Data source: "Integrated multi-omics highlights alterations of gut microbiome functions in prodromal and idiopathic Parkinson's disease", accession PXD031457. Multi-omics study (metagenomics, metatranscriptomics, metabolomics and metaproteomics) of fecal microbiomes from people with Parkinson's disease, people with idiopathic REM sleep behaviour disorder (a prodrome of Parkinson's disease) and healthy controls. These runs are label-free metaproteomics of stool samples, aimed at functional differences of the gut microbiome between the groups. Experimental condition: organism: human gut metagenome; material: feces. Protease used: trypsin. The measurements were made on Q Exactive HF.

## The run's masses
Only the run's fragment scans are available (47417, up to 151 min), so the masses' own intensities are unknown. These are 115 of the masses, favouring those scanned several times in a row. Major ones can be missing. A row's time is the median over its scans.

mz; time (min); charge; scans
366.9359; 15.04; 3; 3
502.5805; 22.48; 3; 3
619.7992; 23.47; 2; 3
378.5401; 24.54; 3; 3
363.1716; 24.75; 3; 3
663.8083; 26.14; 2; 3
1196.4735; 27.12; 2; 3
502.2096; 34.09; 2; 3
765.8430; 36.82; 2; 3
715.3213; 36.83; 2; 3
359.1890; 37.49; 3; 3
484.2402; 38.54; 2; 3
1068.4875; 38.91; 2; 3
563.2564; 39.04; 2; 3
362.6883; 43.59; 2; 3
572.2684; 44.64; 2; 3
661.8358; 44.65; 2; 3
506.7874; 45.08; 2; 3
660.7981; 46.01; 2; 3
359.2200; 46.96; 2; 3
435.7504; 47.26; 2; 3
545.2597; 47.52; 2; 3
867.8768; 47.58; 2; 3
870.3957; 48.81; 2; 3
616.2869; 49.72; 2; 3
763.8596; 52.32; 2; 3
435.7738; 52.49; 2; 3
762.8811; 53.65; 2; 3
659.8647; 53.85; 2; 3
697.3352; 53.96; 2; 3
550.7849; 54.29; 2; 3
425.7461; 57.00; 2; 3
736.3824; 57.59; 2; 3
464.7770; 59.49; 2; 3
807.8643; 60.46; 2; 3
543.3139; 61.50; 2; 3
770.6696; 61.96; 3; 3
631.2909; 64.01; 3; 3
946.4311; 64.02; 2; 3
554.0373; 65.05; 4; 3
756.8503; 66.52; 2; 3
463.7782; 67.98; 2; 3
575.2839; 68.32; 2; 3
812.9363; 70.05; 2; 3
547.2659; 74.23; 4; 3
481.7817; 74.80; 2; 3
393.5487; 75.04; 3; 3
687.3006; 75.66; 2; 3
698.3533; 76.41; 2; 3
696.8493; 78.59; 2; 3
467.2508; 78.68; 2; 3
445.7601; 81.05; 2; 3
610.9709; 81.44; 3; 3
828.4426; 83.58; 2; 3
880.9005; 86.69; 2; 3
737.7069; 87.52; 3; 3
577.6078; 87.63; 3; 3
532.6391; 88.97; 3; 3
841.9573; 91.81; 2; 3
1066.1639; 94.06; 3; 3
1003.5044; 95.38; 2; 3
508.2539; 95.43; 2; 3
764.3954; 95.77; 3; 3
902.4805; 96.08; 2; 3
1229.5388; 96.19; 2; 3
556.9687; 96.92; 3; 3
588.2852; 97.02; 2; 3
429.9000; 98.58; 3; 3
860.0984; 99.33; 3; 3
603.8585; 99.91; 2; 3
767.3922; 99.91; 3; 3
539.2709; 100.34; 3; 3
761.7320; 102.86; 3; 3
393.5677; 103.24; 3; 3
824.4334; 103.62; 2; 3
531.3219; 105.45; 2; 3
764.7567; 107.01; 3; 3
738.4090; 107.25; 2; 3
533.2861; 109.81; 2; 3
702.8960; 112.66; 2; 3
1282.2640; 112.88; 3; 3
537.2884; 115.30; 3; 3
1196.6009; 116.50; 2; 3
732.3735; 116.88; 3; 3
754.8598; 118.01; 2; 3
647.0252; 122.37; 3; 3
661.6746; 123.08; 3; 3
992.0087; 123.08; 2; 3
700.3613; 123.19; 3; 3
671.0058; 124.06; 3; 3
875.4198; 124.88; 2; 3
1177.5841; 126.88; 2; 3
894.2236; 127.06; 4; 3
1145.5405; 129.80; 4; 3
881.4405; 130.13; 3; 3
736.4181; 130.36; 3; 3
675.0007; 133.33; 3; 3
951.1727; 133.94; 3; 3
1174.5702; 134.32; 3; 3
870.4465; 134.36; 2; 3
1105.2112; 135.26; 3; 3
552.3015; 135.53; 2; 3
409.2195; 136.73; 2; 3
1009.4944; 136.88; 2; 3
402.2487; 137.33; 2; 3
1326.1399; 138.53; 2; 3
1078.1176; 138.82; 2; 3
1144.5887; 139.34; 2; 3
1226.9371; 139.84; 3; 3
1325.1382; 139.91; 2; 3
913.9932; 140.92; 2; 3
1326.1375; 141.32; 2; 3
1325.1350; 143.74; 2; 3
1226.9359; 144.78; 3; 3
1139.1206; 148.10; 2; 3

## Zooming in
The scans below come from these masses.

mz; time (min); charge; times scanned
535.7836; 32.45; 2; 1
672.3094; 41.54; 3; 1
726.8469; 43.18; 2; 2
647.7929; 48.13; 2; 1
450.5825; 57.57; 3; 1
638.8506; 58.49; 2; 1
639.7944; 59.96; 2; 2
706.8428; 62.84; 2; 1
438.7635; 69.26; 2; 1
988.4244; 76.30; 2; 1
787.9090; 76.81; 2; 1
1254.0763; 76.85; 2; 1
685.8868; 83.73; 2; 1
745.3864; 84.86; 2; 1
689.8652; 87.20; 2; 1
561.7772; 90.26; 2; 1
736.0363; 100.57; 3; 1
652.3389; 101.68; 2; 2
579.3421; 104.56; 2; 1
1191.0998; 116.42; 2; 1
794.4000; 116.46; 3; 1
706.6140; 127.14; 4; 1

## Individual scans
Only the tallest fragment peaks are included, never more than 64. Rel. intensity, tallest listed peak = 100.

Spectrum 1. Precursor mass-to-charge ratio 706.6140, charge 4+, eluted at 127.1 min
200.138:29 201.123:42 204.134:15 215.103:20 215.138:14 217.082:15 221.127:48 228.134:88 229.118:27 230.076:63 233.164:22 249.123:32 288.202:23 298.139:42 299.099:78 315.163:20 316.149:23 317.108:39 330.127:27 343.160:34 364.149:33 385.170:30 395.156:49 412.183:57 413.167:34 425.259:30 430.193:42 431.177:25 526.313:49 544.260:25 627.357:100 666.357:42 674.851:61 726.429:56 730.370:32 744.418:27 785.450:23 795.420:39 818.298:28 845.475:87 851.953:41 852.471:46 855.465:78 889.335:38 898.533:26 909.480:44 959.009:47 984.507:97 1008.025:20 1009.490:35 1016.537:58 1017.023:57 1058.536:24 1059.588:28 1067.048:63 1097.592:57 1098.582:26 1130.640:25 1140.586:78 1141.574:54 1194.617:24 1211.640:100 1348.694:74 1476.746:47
First choice: INDSIFTDVDLLQHNIEEVTTHIR selected as M+1
Chance of being right: 99%
Ion assignments:
y5	627.357
y10	1211.640
y8	984.507
b2	228.134
y7	855.465
y19^2	1140.586
int. NDS-H2O	299.099
y11	1348.694
int. ND	230.076
y18^2	1067.048
y11^2	674.851
y17^2	1016.537
b4-H2O	412.183
y9	1097.592
y6	726.429
y4	526.313
int. FT-CO	221.127
y16^2	959.009
y12	1476.746
y15^2	909.480
b4	430.193
int. SI	201.123
int. DSI-H2O	298.139
y14^2	851.953
y13^2	795.420
int. NDS	317.108
b3	343.160
b4-NH3	413.167
int. FTD	364.149
y12-NH3^2	730.370
int. FT	249.123
y3	425.259
a2	200.138
int. DL	229.118
int. DVD	330.127
int. TDVD	431.177
y18-NH3^2	1058.536
y10-NH3	1194.617
int. DSI	316.149
y2	288.202
y17-NH3^2	1008.025
a3	315.163
int. DV	215.103
int. TD	217.082

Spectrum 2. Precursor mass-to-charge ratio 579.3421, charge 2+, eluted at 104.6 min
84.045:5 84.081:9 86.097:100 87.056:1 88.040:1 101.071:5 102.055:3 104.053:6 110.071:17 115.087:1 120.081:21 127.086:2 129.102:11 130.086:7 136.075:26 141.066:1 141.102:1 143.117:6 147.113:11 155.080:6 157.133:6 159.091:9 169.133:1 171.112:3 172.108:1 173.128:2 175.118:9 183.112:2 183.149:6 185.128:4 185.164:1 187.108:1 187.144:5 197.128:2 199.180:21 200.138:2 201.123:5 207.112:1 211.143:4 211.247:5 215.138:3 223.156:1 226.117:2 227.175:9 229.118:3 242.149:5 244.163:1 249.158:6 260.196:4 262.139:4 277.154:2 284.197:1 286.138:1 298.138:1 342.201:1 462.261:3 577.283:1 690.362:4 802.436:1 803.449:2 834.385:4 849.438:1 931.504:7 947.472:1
First choice: LLGALLDSLDK
Chance of being right: 95%
Ion assignments:
imm(L/I)	86.097
a2	199.180
y1-H2O	129.102
y1	147.113
imm(K-NH3)	84.081
b2	227.175
y9	931.504
y1-NH3	130.086
int. LG-CO	143.117
int. AL-CO	157.133
int. LGA	242.149
int. SL	201.123
y6	690.362
int. AL	185.128
y2	262.139
int. LG	171.112
int. LD	229.118
y4	462.261
int. SL-CO	173.128
y7	803.449
int. SL-H2O	183.112
b3	284.197
imm(D)	88.040
y5	577.283
int. LLD	342.201

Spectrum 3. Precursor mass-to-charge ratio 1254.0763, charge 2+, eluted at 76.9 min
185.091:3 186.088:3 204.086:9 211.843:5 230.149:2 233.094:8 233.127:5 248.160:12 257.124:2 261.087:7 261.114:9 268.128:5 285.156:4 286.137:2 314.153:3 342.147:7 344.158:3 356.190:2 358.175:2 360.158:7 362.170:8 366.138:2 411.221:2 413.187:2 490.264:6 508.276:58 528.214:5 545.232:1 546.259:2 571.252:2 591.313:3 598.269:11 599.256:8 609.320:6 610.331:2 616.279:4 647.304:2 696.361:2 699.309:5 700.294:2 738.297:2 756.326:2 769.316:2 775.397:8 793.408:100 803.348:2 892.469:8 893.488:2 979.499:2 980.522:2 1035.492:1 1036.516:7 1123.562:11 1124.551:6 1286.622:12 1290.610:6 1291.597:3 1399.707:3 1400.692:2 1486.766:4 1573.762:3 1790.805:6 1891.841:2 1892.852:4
First choice: EMVANATGC(cam)SSIYSGSVPSTPYTK
Chance of being right: 99%
Ion assignments:
y7	793.408
y4	508.276
y2	248.160
y12	1286.622
y11	1123.562
b6-H2O	598.269
y7-H2O	775.397
int. TPY	362.170
y8	892.469
b6-NH3	599.256
a2	233.094
b2	261.087
y10	1036.516
b3	360.158
b3-H2O	342.147
y5	609.320
y17	1790.805
y4-H2O	490.264
b5-NH3	528.214
int. PST-H2O	268.128
b7-H2O	699.309
b6	616.279
y14	1486.766
int. VAN	285.156
y18 13C	1892.852
y5-H2O	591.313
int. AN	186.088
y15	1573.762
y13	1399.707
int. PS	185.091
int. NATG	344.158
y3	411.221
y18	1891.841
int. PSTPYT	647.304
y2-H2O	230.149
b4-H2O	413.187
y9	979.499
int. PST	286.137
y6	696.361
b7-NH3	700.294
b8-H2O	756.326
int. ANA	257.124
int. VANA	356.190
b5	545.232

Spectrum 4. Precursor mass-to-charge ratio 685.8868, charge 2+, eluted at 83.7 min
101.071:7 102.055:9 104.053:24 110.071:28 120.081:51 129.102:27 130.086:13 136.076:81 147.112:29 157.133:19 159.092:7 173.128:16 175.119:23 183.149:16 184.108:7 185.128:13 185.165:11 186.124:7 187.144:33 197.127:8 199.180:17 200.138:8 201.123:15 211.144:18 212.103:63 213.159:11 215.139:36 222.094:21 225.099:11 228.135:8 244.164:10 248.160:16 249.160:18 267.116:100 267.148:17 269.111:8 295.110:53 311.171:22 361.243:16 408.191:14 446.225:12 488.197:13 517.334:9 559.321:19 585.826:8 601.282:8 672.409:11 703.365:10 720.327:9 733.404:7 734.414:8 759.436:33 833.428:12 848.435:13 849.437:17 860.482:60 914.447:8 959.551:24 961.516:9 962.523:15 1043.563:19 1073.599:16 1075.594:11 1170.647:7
First choice: LSPNVTSIAEIAR
Chance of being right: 99%
Ion assignments:
y8	860.482
y7	759.436
y9	959.551
y1	175.119
y5	559.321
a2	173.128
y10	1073.599
b2	201.123
y6	672.409
imm(E)	102.055
y11^2	585.826
y11	1170.647

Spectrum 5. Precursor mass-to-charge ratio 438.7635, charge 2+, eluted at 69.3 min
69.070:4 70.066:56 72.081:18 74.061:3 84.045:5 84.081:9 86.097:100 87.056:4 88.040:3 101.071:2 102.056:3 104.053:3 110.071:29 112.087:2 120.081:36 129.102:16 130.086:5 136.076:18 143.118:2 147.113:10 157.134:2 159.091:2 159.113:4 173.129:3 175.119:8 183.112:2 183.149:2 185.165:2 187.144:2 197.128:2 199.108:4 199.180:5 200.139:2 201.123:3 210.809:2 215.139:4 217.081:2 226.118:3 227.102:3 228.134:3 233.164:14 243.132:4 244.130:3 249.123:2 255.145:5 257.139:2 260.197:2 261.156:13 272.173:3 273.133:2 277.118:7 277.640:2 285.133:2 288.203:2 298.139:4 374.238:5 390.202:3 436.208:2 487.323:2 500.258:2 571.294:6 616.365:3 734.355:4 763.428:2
First choice: IFEILNK
Chance of being right: 90%
Ion assignments:
imm(L/I)	86.097
imm(F)	120.081
y1-H2O	129.102
a2	233.164
b2	261.156
y1	147.113
imm(K-NH3)	84.081
int. FE	277.118
y3	374.238
imm(E-H2O)	84.045
y1-NH3	130.086
int. EI	243.132
int. EI-CO	215.139
imm(N)	87.056
b3	390.202
imm(E)	102.056
int. LN	228.134
y2-NH3	244.130
b5	616.365
y6	763.428
int. FE-CO	249.123
y4	487.323
int. LN-CO	200.139

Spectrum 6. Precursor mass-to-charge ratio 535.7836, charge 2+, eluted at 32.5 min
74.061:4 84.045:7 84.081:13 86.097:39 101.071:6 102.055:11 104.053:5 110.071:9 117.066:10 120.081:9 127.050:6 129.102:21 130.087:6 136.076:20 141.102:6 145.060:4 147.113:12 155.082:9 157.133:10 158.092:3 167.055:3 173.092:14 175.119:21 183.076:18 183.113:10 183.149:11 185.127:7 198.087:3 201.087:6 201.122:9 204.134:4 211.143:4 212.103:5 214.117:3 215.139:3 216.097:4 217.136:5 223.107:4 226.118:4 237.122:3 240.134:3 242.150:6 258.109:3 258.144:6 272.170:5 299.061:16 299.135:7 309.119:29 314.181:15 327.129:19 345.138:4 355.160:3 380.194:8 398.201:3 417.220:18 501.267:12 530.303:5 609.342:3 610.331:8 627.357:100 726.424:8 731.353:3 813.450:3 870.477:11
First choice: EAGSVPLAGNR
Chance of being right: 40%
Other contenders: EAGSVLPAGNR (35%)
Two adjacent residues could be the other way round.
Ion assignments under the best match:
y6	627.357
imm(L/I)	86.097
y1	175.119
b4-H2O	327.129
y4	417.220
b2-H2O	183.076
y6^2	314.181
a2	173.092
y9	870.477
a1	102.055
int. PL-CO	183.149
int. LA-CO	157.133
int. GS-CO	117.066
y7	726.424
y6-NH3	610.331
imm(E-H2O)	84.045
int. LA	185.127
b2	201.087
int. GS-H2O	127.050
int. LAG	242.150
y5	530.303
b4	345.138
int. PL	211.143
int. GS	145.060
int. AGS	216.097
y1-NH3	158.092
b3	258.109
int. AGS-H2O	198.087
y8	813.450

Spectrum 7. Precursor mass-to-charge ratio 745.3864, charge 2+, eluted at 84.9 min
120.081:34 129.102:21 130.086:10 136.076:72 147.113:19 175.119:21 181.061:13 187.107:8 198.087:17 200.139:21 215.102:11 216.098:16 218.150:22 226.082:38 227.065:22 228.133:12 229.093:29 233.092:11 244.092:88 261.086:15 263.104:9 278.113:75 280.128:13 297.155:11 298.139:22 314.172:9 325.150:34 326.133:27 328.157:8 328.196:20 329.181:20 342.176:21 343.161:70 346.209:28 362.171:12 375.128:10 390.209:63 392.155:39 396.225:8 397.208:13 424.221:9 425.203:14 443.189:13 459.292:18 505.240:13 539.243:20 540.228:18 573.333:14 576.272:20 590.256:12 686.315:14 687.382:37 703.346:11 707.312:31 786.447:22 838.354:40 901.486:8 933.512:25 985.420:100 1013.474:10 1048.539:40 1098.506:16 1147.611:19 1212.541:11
First choice: QDVVDFVNNIQAK
Chance of being right: 99%
Ion assignments:
b2	244.092
b3	343.161
y9	1048.539
b2-H2O	226.082
y6	687.382
b3-H2O	325.150
imm(F)	120.081
int. NN	229.093
y3	346.209
b3-NH3	326.133
y8	933.512
b2-NH3	227.065
y7	786.447
y2	218.150
y2-H2O	200.139
int. NNI	342.176
y1-H2O	129.102
y3-NH3	329.181
y3-H2O	328.196
b5-H2O	539.243
y10	1147.611
y1	147.113
b5-NH3	540.228
y4	459.292
a2	216.098
b6-H2O	686.315
b4-NH3	425.203
y5	573.333
int. VDF	362.171
int. NI	228.133
int. DV	215.102
y1-NH3	130.086
b9-H2O	1013.474
int. DVV	314.172
int. DF	263.104
b4-H2O	424.221
int. DV-CO	187.107
Probable co-eluting peptide: YNNIFMMADSGAR/2 at m/z 745.33, with y1 175.119, b2 278.113, y4 390.209, b3 392.155, b4 505.240, y6 576.272, y7 707.312, y8 838.354, b8 985.420, y10 1098.506, y11 1212.541

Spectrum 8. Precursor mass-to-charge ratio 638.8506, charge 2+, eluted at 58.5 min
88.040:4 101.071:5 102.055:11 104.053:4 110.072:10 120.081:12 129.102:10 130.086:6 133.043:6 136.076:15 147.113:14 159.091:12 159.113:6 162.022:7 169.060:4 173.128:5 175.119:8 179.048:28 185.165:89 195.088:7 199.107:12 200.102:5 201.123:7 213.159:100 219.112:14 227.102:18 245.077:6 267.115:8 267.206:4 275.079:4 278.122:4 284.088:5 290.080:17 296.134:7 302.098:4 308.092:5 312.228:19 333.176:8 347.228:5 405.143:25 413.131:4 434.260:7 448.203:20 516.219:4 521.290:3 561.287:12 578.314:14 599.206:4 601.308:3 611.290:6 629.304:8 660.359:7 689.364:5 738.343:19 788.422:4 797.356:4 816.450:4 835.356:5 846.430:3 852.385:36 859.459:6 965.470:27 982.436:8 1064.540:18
First choice: VLVLNC(cam)GSSSIK
Chance of being right: 35%
Other contenders: VLVINC(cam)GSSSLK (35%); VLVLNC(cam)GSSSLK (20%)
The I/L forms fit the peaks equally well.
Ion assignments under the best match:
b2	213.159
a2	185.165
y8	852.385
y9	965.470
y7	738.343
b3	312.228
y10	1064.540
y1	147.113
y6	578.314
y6-NH3	561.287
y1-H2O	129.102
y4	434.260
int. SI	201.123
imm(C(cam))	133.043
y1-NH3	130.086
y3	347.228
y8-NH3	835.356
int. SI-CO	173.128
int. NC(cam)	275.079
y5	521.290

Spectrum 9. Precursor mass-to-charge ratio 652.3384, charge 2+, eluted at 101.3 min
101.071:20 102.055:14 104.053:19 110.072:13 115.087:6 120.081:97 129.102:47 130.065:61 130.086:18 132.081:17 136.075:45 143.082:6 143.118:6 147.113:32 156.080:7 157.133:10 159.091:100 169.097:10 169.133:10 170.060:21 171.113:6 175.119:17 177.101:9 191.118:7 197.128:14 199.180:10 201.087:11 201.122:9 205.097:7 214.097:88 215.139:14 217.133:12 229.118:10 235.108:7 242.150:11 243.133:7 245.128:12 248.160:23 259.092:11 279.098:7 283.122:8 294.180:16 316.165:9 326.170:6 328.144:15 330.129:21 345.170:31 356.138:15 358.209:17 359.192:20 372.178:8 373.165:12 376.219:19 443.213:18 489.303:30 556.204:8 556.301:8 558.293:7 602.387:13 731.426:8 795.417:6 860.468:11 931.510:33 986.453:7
First choice: WWAEEILQTK
Chance of being right: 99%
Ion assignments:
imm(W)	159.091
y1-H2O	129.102
y8	931.510
y1	147.113
a2	345.170
y4	489.303
y2	248.160
int. AEE	330.129
imm(Q)	101.071
y3-NH3	359.192
y3	376.219
int. AEEI	443.213
y1-NH3	130.086
y3-H2O	358.209
imm(E)	102.055
y5	602.387
b2	373.165
y7	860.468
y6	731.426
int. EEI	372.178

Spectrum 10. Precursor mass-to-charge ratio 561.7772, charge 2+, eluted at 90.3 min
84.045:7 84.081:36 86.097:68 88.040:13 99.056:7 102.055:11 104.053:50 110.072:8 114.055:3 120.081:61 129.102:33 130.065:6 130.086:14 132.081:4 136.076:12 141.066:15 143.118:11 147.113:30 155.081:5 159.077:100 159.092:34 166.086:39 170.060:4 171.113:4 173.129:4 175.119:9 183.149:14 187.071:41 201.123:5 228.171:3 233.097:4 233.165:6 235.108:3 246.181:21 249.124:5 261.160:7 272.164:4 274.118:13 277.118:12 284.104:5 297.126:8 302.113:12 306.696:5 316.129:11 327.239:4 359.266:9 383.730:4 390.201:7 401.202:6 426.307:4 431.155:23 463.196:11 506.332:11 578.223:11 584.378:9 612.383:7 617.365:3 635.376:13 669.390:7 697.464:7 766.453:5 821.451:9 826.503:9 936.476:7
First choice: DADWEFIVK
Chance of being right: 99%
Ion assignments:
a2	159.077
imm(L/I)	86.097
imm(F)	120.081
b2	187.071
imm(K-NH3)	84.081
imm(W)	159.092
y1-H2O	129.102
y1	147.113
int. DWE	431.155
y2	246.181
y1-NH3	130.086
y5	635.376
a1	88.040
int. DW-CO	274.118
int. DW	302.113
int. EF	277.118
imm(E)	102.055
int. WE	316.129
y4	506.332
int. WEF	463.196
int. DWEF	578.223
y3	359.266
y6	821.451
int. FI	261.160
y7	936.476
int. EFI	390.201
imm(E-H2O)	84.045
int. FI-CO	233.165
int. EF-CO	249.124
y2-H2O	228.171
y5-H2O	617.365

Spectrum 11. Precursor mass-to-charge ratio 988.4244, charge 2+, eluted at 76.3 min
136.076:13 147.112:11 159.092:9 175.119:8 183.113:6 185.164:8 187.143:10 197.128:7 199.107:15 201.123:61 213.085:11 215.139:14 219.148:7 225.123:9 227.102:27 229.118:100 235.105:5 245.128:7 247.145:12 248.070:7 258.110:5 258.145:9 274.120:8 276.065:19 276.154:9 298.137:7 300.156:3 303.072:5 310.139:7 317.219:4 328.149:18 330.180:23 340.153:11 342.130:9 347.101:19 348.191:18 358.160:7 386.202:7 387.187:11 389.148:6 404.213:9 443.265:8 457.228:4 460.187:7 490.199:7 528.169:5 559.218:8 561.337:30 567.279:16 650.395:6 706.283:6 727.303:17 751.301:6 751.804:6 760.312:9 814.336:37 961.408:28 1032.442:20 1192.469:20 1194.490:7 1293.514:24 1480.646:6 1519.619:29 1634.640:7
First choice: VEIDPETC(cam)AFSC(cam)YQEK
Chance of being right: 99%
Ion assignments:
b2	229.118
a2	201.123
y6	814.336
y12	1519.619
y7	961.408
int. PE	227.102
y10	1293.514
y9	1192.469
y8	1032.442
int. PET	328.149
y5	727.303
y4	567.279
int. PE-CO	199.107
imm(Y)	136.076
y3-NH3	387.187
y1	147.112
int. DP	213.085
y12^2	760.312
y3	404.213
y2	276.154
int. DPE	342.130
y2-H2O	258.145
int. PETC(cam)A	559.218
y3-H2O	386.202
int. SC(cam)	248.070
int. PET-H2O	310.139
y13	1634.640
int. EID	358.160
y12-NH3^2	751.804
int. PETC(cam)AF	706.283
y12-H2O^2	751.301
int. FS	235.105
b4	457.228

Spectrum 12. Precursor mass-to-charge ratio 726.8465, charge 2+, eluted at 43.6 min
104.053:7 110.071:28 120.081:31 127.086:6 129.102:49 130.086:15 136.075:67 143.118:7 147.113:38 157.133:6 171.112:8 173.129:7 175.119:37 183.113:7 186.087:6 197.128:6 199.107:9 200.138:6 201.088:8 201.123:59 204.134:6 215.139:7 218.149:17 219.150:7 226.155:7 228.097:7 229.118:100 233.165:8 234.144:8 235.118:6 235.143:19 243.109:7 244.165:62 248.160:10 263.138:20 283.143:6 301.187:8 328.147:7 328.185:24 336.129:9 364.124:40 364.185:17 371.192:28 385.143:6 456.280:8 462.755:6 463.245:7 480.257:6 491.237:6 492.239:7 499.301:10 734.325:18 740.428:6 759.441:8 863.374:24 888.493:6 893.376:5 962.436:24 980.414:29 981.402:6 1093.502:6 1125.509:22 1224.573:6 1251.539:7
First choice: VEVYVENQEDTK
Chance of being right: 99%
Ion assignments:
b2	229.118
imm(Y)	136.075
a2	201.123
y1-H2O	129.102
y1	147.113
y7	863.374
y8	962.436
b3	328.185
y9	1125.509
y6	734.325
y1-NH3	130.086
y2	248.160
y4	492.239
y10	1224.573

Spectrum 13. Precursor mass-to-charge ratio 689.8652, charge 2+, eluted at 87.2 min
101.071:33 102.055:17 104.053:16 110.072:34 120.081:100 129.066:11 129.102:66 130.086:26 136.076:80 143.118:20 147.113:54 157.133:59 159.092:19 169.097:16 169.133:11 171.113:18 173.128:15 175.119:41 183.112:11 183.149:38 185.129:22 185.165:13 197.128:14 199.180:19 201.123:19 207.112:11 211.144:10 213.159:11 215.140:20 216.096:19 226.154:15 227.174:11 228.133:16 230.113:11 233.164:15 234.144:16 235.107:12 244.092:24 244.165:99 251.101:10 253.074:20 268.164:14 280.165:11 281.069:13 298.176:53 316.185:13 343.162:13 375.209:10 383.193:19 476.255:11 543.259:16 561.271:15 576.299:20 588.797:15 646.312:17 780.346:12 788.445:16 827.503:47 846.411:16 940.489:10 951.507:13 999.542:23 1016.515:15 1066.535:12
First choice: AIQDYVLNDLSK
Chance of being right: 99%
Ion assignments:
imm(Y)	136.076
y1-H2O	129.102
a2	157.133
y1	147.113
imm(Q)	101.071
y1-NH3	130.086
b2	185.129
y5	576.299
y2	234.144
y7	788.445
y10-H2O^2	588.797
int. LND	343.162
y8	951.507
y9	1066.535
y8^2	476.255

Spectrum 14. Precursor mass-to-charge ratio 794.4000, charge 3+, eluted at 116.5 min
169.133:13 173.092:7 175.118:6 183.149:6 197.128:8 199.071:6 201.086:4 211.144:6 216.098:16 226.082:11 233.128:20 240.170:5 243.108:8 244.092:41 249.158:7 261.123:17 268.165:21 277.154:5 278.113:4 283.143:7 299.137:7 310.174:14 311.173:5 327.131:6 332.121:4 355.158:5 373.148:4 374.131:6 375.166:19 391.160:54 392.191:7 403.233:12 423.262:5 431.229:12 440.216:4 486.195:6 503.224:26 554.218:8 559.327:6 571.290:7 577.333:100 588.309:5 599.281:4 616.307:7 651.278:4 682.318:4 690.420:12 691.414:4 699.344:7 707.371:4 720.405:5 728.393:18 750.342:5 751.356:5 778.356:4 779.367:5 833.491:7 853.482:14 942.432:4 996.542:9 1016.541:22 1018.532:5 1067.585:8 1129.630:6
First choice: NEFYPVPYNQLYYIPGLYK
Chance of being right: 99%
Ion assignments:
y5	577.333
b3	391.160
b2	244.092
int. PYNQ	503.224
y8	1016.541
int. IPG	268.165
int. YP-CO	233.128
int. PYN	375.166
int. YP	261.123
a2	216.098
y2	310.174
y7	853.482
int. PV-CO	169.133
y6	690.420
int. YIPG	431.229
b2-H2O	226.082
int. PV	197.128
int. NQ	243.108
b4	554.218
int. PYNQL	616.307
int. LY-CO	249.158
int. YY-CO	299.137
int. PVPYNQ	699.344
int. PVPYN	571.290
int. YY	327.131
int. IP	211.144
y9	1129.630
b3-NH3	374.131
int. IP-CO	183.149
b6	750.342
int. PYNQLY	779.367
int. LY	277.154
y3	423.262
int. LYY	440.216
b5	651.278
b3-H2O	373.148
int. YN	278.113

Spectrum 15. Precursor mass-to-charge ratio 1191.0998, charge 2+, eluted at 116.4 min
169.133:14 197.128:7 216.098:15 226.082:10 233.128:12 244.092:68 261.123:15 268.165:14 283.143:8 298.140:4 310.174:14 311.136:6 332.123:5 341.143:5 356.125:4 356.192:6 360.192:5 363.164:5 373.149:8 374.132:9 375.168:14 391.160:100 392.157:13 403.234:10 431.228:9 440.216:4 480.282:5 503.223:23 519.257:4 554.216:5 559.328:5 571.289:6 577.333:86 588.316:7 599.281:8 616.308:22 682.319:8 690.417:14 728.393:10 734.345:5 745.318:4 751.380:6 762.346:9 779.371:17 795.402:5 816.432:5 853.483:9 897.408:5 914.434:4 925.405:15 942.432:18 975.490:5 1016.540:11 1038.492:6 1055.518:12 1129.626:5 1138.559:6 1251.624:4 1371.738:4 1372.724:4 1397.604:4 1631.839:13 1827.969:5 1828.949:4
Same neutral mass as scan 14, at another charge and at about the same time. The peaks in common include that scan's b3, b4, y2, y5, y6, y7, y8 and y9.
First choice: NEFYPVPYNQLYYIPGLYK
Chance of being right: 99%
Ion assignments:
b3	391.160
y5	577.333
b2	244.092
int. PYNQ	503.223
int. PYNQL	616.308
int. PYNQLY	779.371
a2	216.098
int. YP	261.123
int. PV-CO	169.133
int. IPG	268.165
y6	690.417
y2	310.174
int. PYN	375.168
y13	1631.839
int. YP-CO	233.128
y8	1016.540
b2-H2O	226.082
b3-NH3	374.132
int. YIPG	431.228
y7	853.483
b3-H2O	373.149
int. FY-CO	283.143
int. PV	197.128
int. PVPYN	571.289
int. FY	311.136
int. NQL	356.192
b4	554.216
y9	1129.626
y15	1827.969
a3	363.164
y4	480.282
y13^2	816.432
int. YPV	360.192
int. LYY	440.216
y11	1371.738
int. YNQL	519.257

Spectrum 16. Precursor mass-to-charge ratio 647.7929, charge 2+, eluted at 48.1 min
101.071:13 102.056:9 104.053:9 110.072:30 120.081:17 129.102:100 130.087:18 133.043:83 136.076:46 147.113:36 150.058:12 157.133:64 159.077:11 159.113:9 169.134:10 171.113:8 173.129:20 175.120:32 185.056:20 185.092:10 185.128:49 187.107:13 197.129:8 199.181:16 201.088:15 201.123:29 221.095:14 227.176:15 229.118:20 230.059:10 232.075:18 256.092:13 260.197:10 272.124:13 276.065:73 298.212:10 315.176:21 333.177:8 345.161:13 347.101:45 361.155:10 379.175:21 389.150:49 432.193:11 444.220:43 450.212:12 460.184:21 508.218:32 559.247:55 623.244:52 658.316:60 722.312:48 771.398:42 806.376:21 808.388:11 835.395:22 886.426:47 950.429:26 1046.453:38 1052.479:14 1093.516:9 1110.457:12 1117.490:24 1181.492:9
First choice: IAC(cam)DLVDEGM(ox)R
Chance of being right: 99%
Ion assignments:
imm(C(cam))	133.043
a2	157.133
y6-CH4SO	658.316
y5-CH4SO	559.247
y5	623.244
int. C(cam)DL	389.150
b2	185.128
y6	722.312
y8-CH4SO	886.426
int. AC(cam)D	347.101
y4-CH4SO	444.220
y7-CH4SO	771.398
y9-CH4SO	1046.453
y4	508.218
y1	175.120
y8	950.429
y10-CH4SO	1117.490
y7	835.395
y3-CH4SO	315.176
b4	460.184
y3	379.175
b3	345.161
y9	1110.457
a4	432.193
y10	1181.492
imm(M)	104.053
imm(E)	102.056

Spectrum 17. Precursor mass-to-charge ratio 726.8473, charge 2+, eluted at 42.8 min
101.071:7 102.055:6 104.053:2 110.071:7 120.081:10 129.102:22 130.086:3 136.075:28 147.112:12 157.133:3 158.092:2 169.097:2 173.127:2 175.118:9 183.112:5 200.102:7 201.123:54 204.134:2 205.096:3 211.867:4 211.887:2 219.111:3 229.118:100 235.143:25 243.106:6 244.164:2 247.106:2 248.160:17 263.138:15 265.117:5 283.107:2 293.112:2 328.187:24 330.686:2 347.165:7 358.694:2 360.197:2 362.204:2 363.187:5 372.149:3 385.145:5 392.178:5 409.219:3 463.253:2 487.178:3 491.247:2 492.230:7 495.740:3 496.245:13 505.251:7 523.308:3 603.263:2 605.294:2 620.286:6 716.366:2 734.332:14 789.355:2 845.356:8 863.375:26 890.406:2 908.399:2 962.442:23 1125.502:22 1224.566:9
Same precursor as scan 12. The peaks in common include scan 12's y1, y2, y4, y6, y7, y8, y9 and y10.
First choice: VEVYVENQEDTK
Chance of being right: 99%
Ion assignments:
b2	229.118
a2	201.123
imm(Y)	136.075
y7	863.375
int. VY-CO	235.143
b3	328.187
y8	962.442
y9	1125.502
y1-H2O	129.102
y2	248.160
int. VY	263.138
y6	734.332
y1	147.112
y10	1224.566
y7-H2O	845.356
y4	492.230
imm(Q)	101.071
imm(E)	102.055
int. NQ	243.106
y5	620.286
int. EVY	392.178
y3	363.187
y1-NH3	130.086
int. NQED	487.178
int. ENQ	372.149
a4	463.253
b4	491.247
y5-NH3	603.263
int. VYV	362.204

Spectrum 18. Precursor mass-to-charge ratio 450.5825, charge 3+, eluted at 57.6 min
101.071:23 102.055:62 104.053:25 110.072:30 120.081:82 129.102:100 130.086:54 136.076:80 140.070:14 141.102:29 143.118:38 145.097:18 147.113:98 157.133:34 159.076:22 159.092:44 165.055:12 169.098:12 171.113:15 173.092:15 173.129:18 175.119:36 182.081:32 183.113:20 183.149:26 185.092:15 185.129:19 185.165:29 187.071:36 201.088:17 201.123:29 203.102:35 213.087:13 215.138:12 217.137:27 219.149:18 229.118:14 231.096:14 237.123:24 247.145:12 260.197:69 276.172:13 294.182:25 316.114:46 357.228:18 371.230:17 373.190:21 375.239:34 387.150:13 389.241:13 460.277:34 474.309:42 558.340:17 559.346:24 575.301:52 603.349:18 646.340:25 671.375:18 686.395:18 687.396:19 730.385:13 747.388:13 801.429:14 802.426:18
First choice: KFVVETADAEIK
Chance of being right: 99%
Ion assignments:
y1-H2O	129.102
y1	147.113
imm(F)	120.081
y2	260.197
imm(E)	102.055
y1-NH3	130.086
y5	575.301
int. DAE	316.114
b4	474.309
b3	375.239
y4	460.277
y6	646.340
b3-H2O	357.228
b5	603.349
y3-H2O	371.230
b2	276.172
int. ADAE	387.150
y7	747.388
y3	389.241

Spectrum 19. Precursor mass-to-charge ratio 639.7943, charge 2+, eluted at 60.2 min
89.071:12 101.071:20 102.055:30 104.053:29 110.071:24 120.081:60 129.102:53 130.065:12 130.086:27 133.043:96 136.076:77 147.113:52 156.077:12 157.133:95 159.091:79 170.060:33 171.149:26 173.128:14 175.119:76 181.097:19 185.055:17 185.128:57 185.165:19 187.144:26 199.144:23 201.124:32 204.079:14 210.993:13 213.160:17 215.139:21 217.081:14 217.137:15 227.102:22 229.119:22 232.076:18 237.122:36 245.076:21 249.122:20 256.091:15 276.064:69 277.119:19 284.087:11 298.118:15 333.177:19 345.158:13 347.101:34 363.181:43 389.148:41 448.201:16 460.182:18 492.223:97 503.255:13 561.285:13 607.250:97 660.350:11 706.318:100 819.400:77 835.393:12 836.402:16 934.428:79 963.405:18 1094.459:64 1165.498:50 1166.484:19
Compared with scan 16, this peptide measures about 16.00 Da lighter. The peaks in common include that scan's b2, b3, b4 and y1. Shifted by that mass: that scan's y3 to 363.181, y4 to 492.223, y5 to 607.250, y6 to 706.318, y7 to 819.400.
First choice: IAC(cam)DLVDEGMR
Chance of being right: 99%
Ion assignments:
y6	706.318
y4	492.223
y5	607.250
imm(C(cam))	133.043
a2	157.133
y8	934.428
y7	819.400
y1	175.119
int. C(cam)D	276.064
y9	1094.459
b2	185.128
y10	1165.498
y3	363.181
int. C(cam)DL	389.148
int. AC(cam)D	347.101
int. DL-CO	201.124
imm(E)	102.055
imm(M)	104.053
int. DL	229.119
int. DE	245.076
int. LV-CO	185.165
int. AC(cam)	232.076
b4	460.182
int. LV	213.160
int. AC(cam)-CO	204.079
int. DE-CO	217.081
b3	345.158

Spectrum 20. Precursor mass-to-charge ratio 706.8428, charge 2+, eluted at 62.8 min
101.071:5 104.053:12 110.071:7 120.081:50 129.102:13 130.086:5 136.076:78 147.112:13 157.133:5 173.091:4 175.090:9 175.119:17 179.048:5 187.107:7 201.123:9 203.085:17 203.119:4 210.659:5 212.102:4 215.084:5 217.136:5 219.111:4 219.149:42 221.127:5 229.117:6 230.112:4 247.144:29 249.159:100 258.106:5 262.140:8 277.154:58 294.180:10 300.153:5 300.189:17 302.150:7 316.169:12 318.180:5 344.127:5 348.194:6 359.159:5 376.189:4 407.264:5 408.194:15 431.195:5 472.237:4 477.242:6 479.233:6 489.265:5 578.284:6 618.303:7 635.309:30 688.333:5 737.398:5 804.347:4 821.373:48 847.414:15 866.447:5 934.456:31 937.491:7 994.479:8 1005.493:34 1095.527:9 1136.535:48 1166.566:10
First choice: YIMALDAGTTSNR
Chance of being right: 99%
Ion assignments:
a2	249.159
imm(Y)	136.076
b2	277.154
y11	1136.535
y8	821.373
y10	1005.493
y9	934.456
y6	635.309
y1	175.119
int. MA	203.085
b3	408.194
imm(M)	104.053
int. IMA	316.169
int. MA-CO	175.090
int. LD-CO	201.123
y4	477.242
b4	479.233
int. LD	229.117
y5	578.284
int. ALD	300.153
int. MALD	431.195
y7-H2O	688.333
y3	376.189
int. AGT	230.112
int. AGT-H2O	212.102
y8-NH3	804.347

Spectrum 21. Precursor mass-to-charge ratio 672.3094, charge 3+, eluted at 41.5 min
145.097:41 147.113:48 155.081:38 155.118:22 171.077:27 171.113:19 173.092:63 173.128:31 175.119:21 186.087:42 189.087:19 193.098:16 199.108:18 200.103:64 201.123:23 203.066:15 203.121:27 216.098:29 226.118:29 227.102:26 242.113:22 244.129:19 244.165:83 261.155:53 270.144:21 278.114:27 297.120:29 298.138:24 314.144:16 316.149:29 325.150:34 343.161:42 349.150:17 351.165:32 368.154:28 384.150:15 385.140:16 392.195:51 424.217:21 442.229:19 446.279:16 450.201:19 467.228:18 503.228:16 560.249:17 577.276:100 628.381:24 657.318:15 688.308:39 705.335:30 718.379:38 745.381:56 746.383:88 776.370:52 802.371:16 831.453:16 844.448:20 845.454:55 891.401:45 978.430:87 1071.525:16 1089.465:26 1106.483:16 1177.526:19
First choice: ATSTVTGGYAQSDAQGQMNK
Chance of being right: 99%
Ion assignments:
y5	577.276
y9	978.430
int. AQ	200.103
b2	173.092
y2	261.155
y7	776.370
y3	392.195
y1	147.113
y8	891.401
int. QG	186.087
b4-H2O	343.161
a2	145.097
y6-NH3	688.308
b2-H2O	155.081
int. TV-CO	173.128
y6	705.335
int. QS	216.098
int. GGY	278.114
int. TS-H2O	171.077
y10-NH3	1089.465
int. TV	201.123
b3-H2O	242.113
int. YAQS	450.201
y2-NH3	244.129
b5-H2O	442.229
y11	1177.526
int. TS	189.087
y5-NH3	560.249
int. GGYA	349.150
y10	1106.483
int. QGQ	314.144
y4-NH3	503.228
b8-H2O	657.318
int. SD	203.066

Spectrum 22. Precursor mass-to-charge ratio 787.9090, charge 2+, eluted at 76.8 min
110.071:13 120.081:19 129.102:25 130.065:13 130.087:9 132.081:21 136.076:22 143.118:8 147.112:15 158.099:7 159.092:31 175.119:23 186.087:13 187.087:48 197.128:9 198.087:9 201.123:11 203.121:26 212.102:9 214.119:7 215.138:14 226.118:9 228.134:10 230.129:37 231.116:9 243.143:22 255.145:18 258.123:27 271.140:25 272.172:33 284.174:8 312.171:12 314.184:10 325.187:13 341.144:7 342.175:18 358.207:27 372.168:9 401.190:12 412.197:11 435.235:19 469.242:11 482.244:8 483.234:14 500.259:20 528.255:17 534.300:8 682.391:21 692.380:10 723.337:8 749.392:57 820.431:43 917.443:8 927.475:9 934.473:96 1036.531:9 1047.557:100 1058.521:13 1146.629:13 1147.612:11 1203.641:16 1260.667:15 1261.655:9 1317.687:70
First choice: AWGGGVINAGGTVYPR
Chance of being right: 99%
Ion assignments:
y10	1047.557
y9	934.473
y14	1317.687
y7	749.392
y8	820.431
a2	230.129
y2	272.172
imm(W)	159.092
b2	258.123
int. GGGV	271.140
y1	175.119
imm(Y)	136.076
a6	500.259
y3	435.235
y2-NH3	255.145
b6	528.255
y12	1203.641
y13	1260.667
int. NA	186.087
y11	1146.629
int. TV	201.123
int. IN	228.134
y6	692.380
b4	372.168
y9-NH3	917.443
y4	534.300
int. GGV	214.119

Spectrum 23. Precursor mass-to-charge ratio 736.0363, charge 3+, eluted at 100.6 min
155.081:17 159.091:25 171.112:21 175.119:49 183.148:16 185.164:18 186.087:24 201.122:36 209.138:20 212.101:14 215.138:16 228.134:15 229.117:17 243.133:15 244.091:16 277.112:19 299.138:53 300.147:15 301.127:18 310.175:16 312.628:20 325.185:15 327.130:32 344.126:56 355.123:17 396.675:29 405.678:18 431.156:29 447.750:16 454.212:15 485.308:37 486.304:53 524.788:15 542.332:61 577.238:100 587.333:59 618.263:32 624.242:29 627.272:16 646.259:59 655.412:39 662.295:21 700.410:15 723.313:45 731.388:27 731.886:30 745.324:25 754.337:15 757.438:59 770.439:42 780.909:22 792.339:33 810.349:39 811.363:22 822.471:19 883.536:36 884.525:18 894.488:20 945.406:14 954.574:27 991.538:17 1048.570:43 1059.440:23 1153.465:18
First choice: HYDHAVSPMDVALDIGPGLAK
Chance of being right: 99%
Ion assignments:
b10^2	577.238
y6	542.332
int. PMD	344.126
b6	723.313
y8	770.439
b7	810.349
y7	655.412
y5	485.308
y9	883.536
y2-NH3	201.122
b7-H2O	792.339
int. SPMD	431.156
b5	624.242
b7-H2O^2	396.675
y10	954.574
b12^2	662.295
b5^2	312.628
b4^2	277.112
b10	1153.465
b2	301.127
b7^2	405.678
int. IGPG	325.185
b8^2	454.212
int. GPG	212.101

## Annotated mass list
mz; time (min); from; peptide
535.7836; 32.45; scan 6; EAGSVPLAGNR (only a guess)
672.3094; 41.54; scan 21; ATSTVTGGYAQSDAQGQMNK
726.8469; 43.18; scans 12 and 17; VEVYVENQEDTK
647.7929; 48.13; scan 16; IAC(cam)DLVDEGM(ox)R
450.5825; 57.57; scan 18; KFVVETADAEIK
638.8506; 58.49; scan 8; VLVLNC(cam)GSSSIK (I or L uncertain)
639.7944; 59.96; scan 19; IAC(cam)DLVDEGMR
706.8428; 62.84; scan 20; YIMALDAGTTSNR
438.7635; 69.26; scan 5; IFEILNK
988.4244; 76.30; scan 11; VEIDPETC(cam)AFSC(cam)YQEK
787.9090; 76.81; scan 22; AWGGGVINAGGTVYPR
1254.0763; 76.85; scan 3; EMVANATGC(cam)SSIYSGSVPSTPYTK
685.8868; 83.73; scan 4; LSPNVTSIAEIAR
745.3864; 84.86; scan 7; QDVVDFVNNIQAK
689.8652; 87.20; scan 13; AIQDYVLNDLSK
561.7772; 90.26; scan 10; DADWEFIVK
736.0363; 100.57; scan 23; HYDHAVSPMDVALDIGPGLAK
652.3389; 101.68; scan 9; WWAEEILQTK
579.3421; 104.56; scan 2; LLGALLDSLDK
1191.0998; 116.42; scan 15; NEFYPVPYNQLYYIPGLYK
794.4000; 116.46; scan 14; NEFYPVPYNQLYYIPGLYK
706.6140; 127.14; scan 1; INDSIFTDVDLLQHNIEEVTTHIR selected as M+1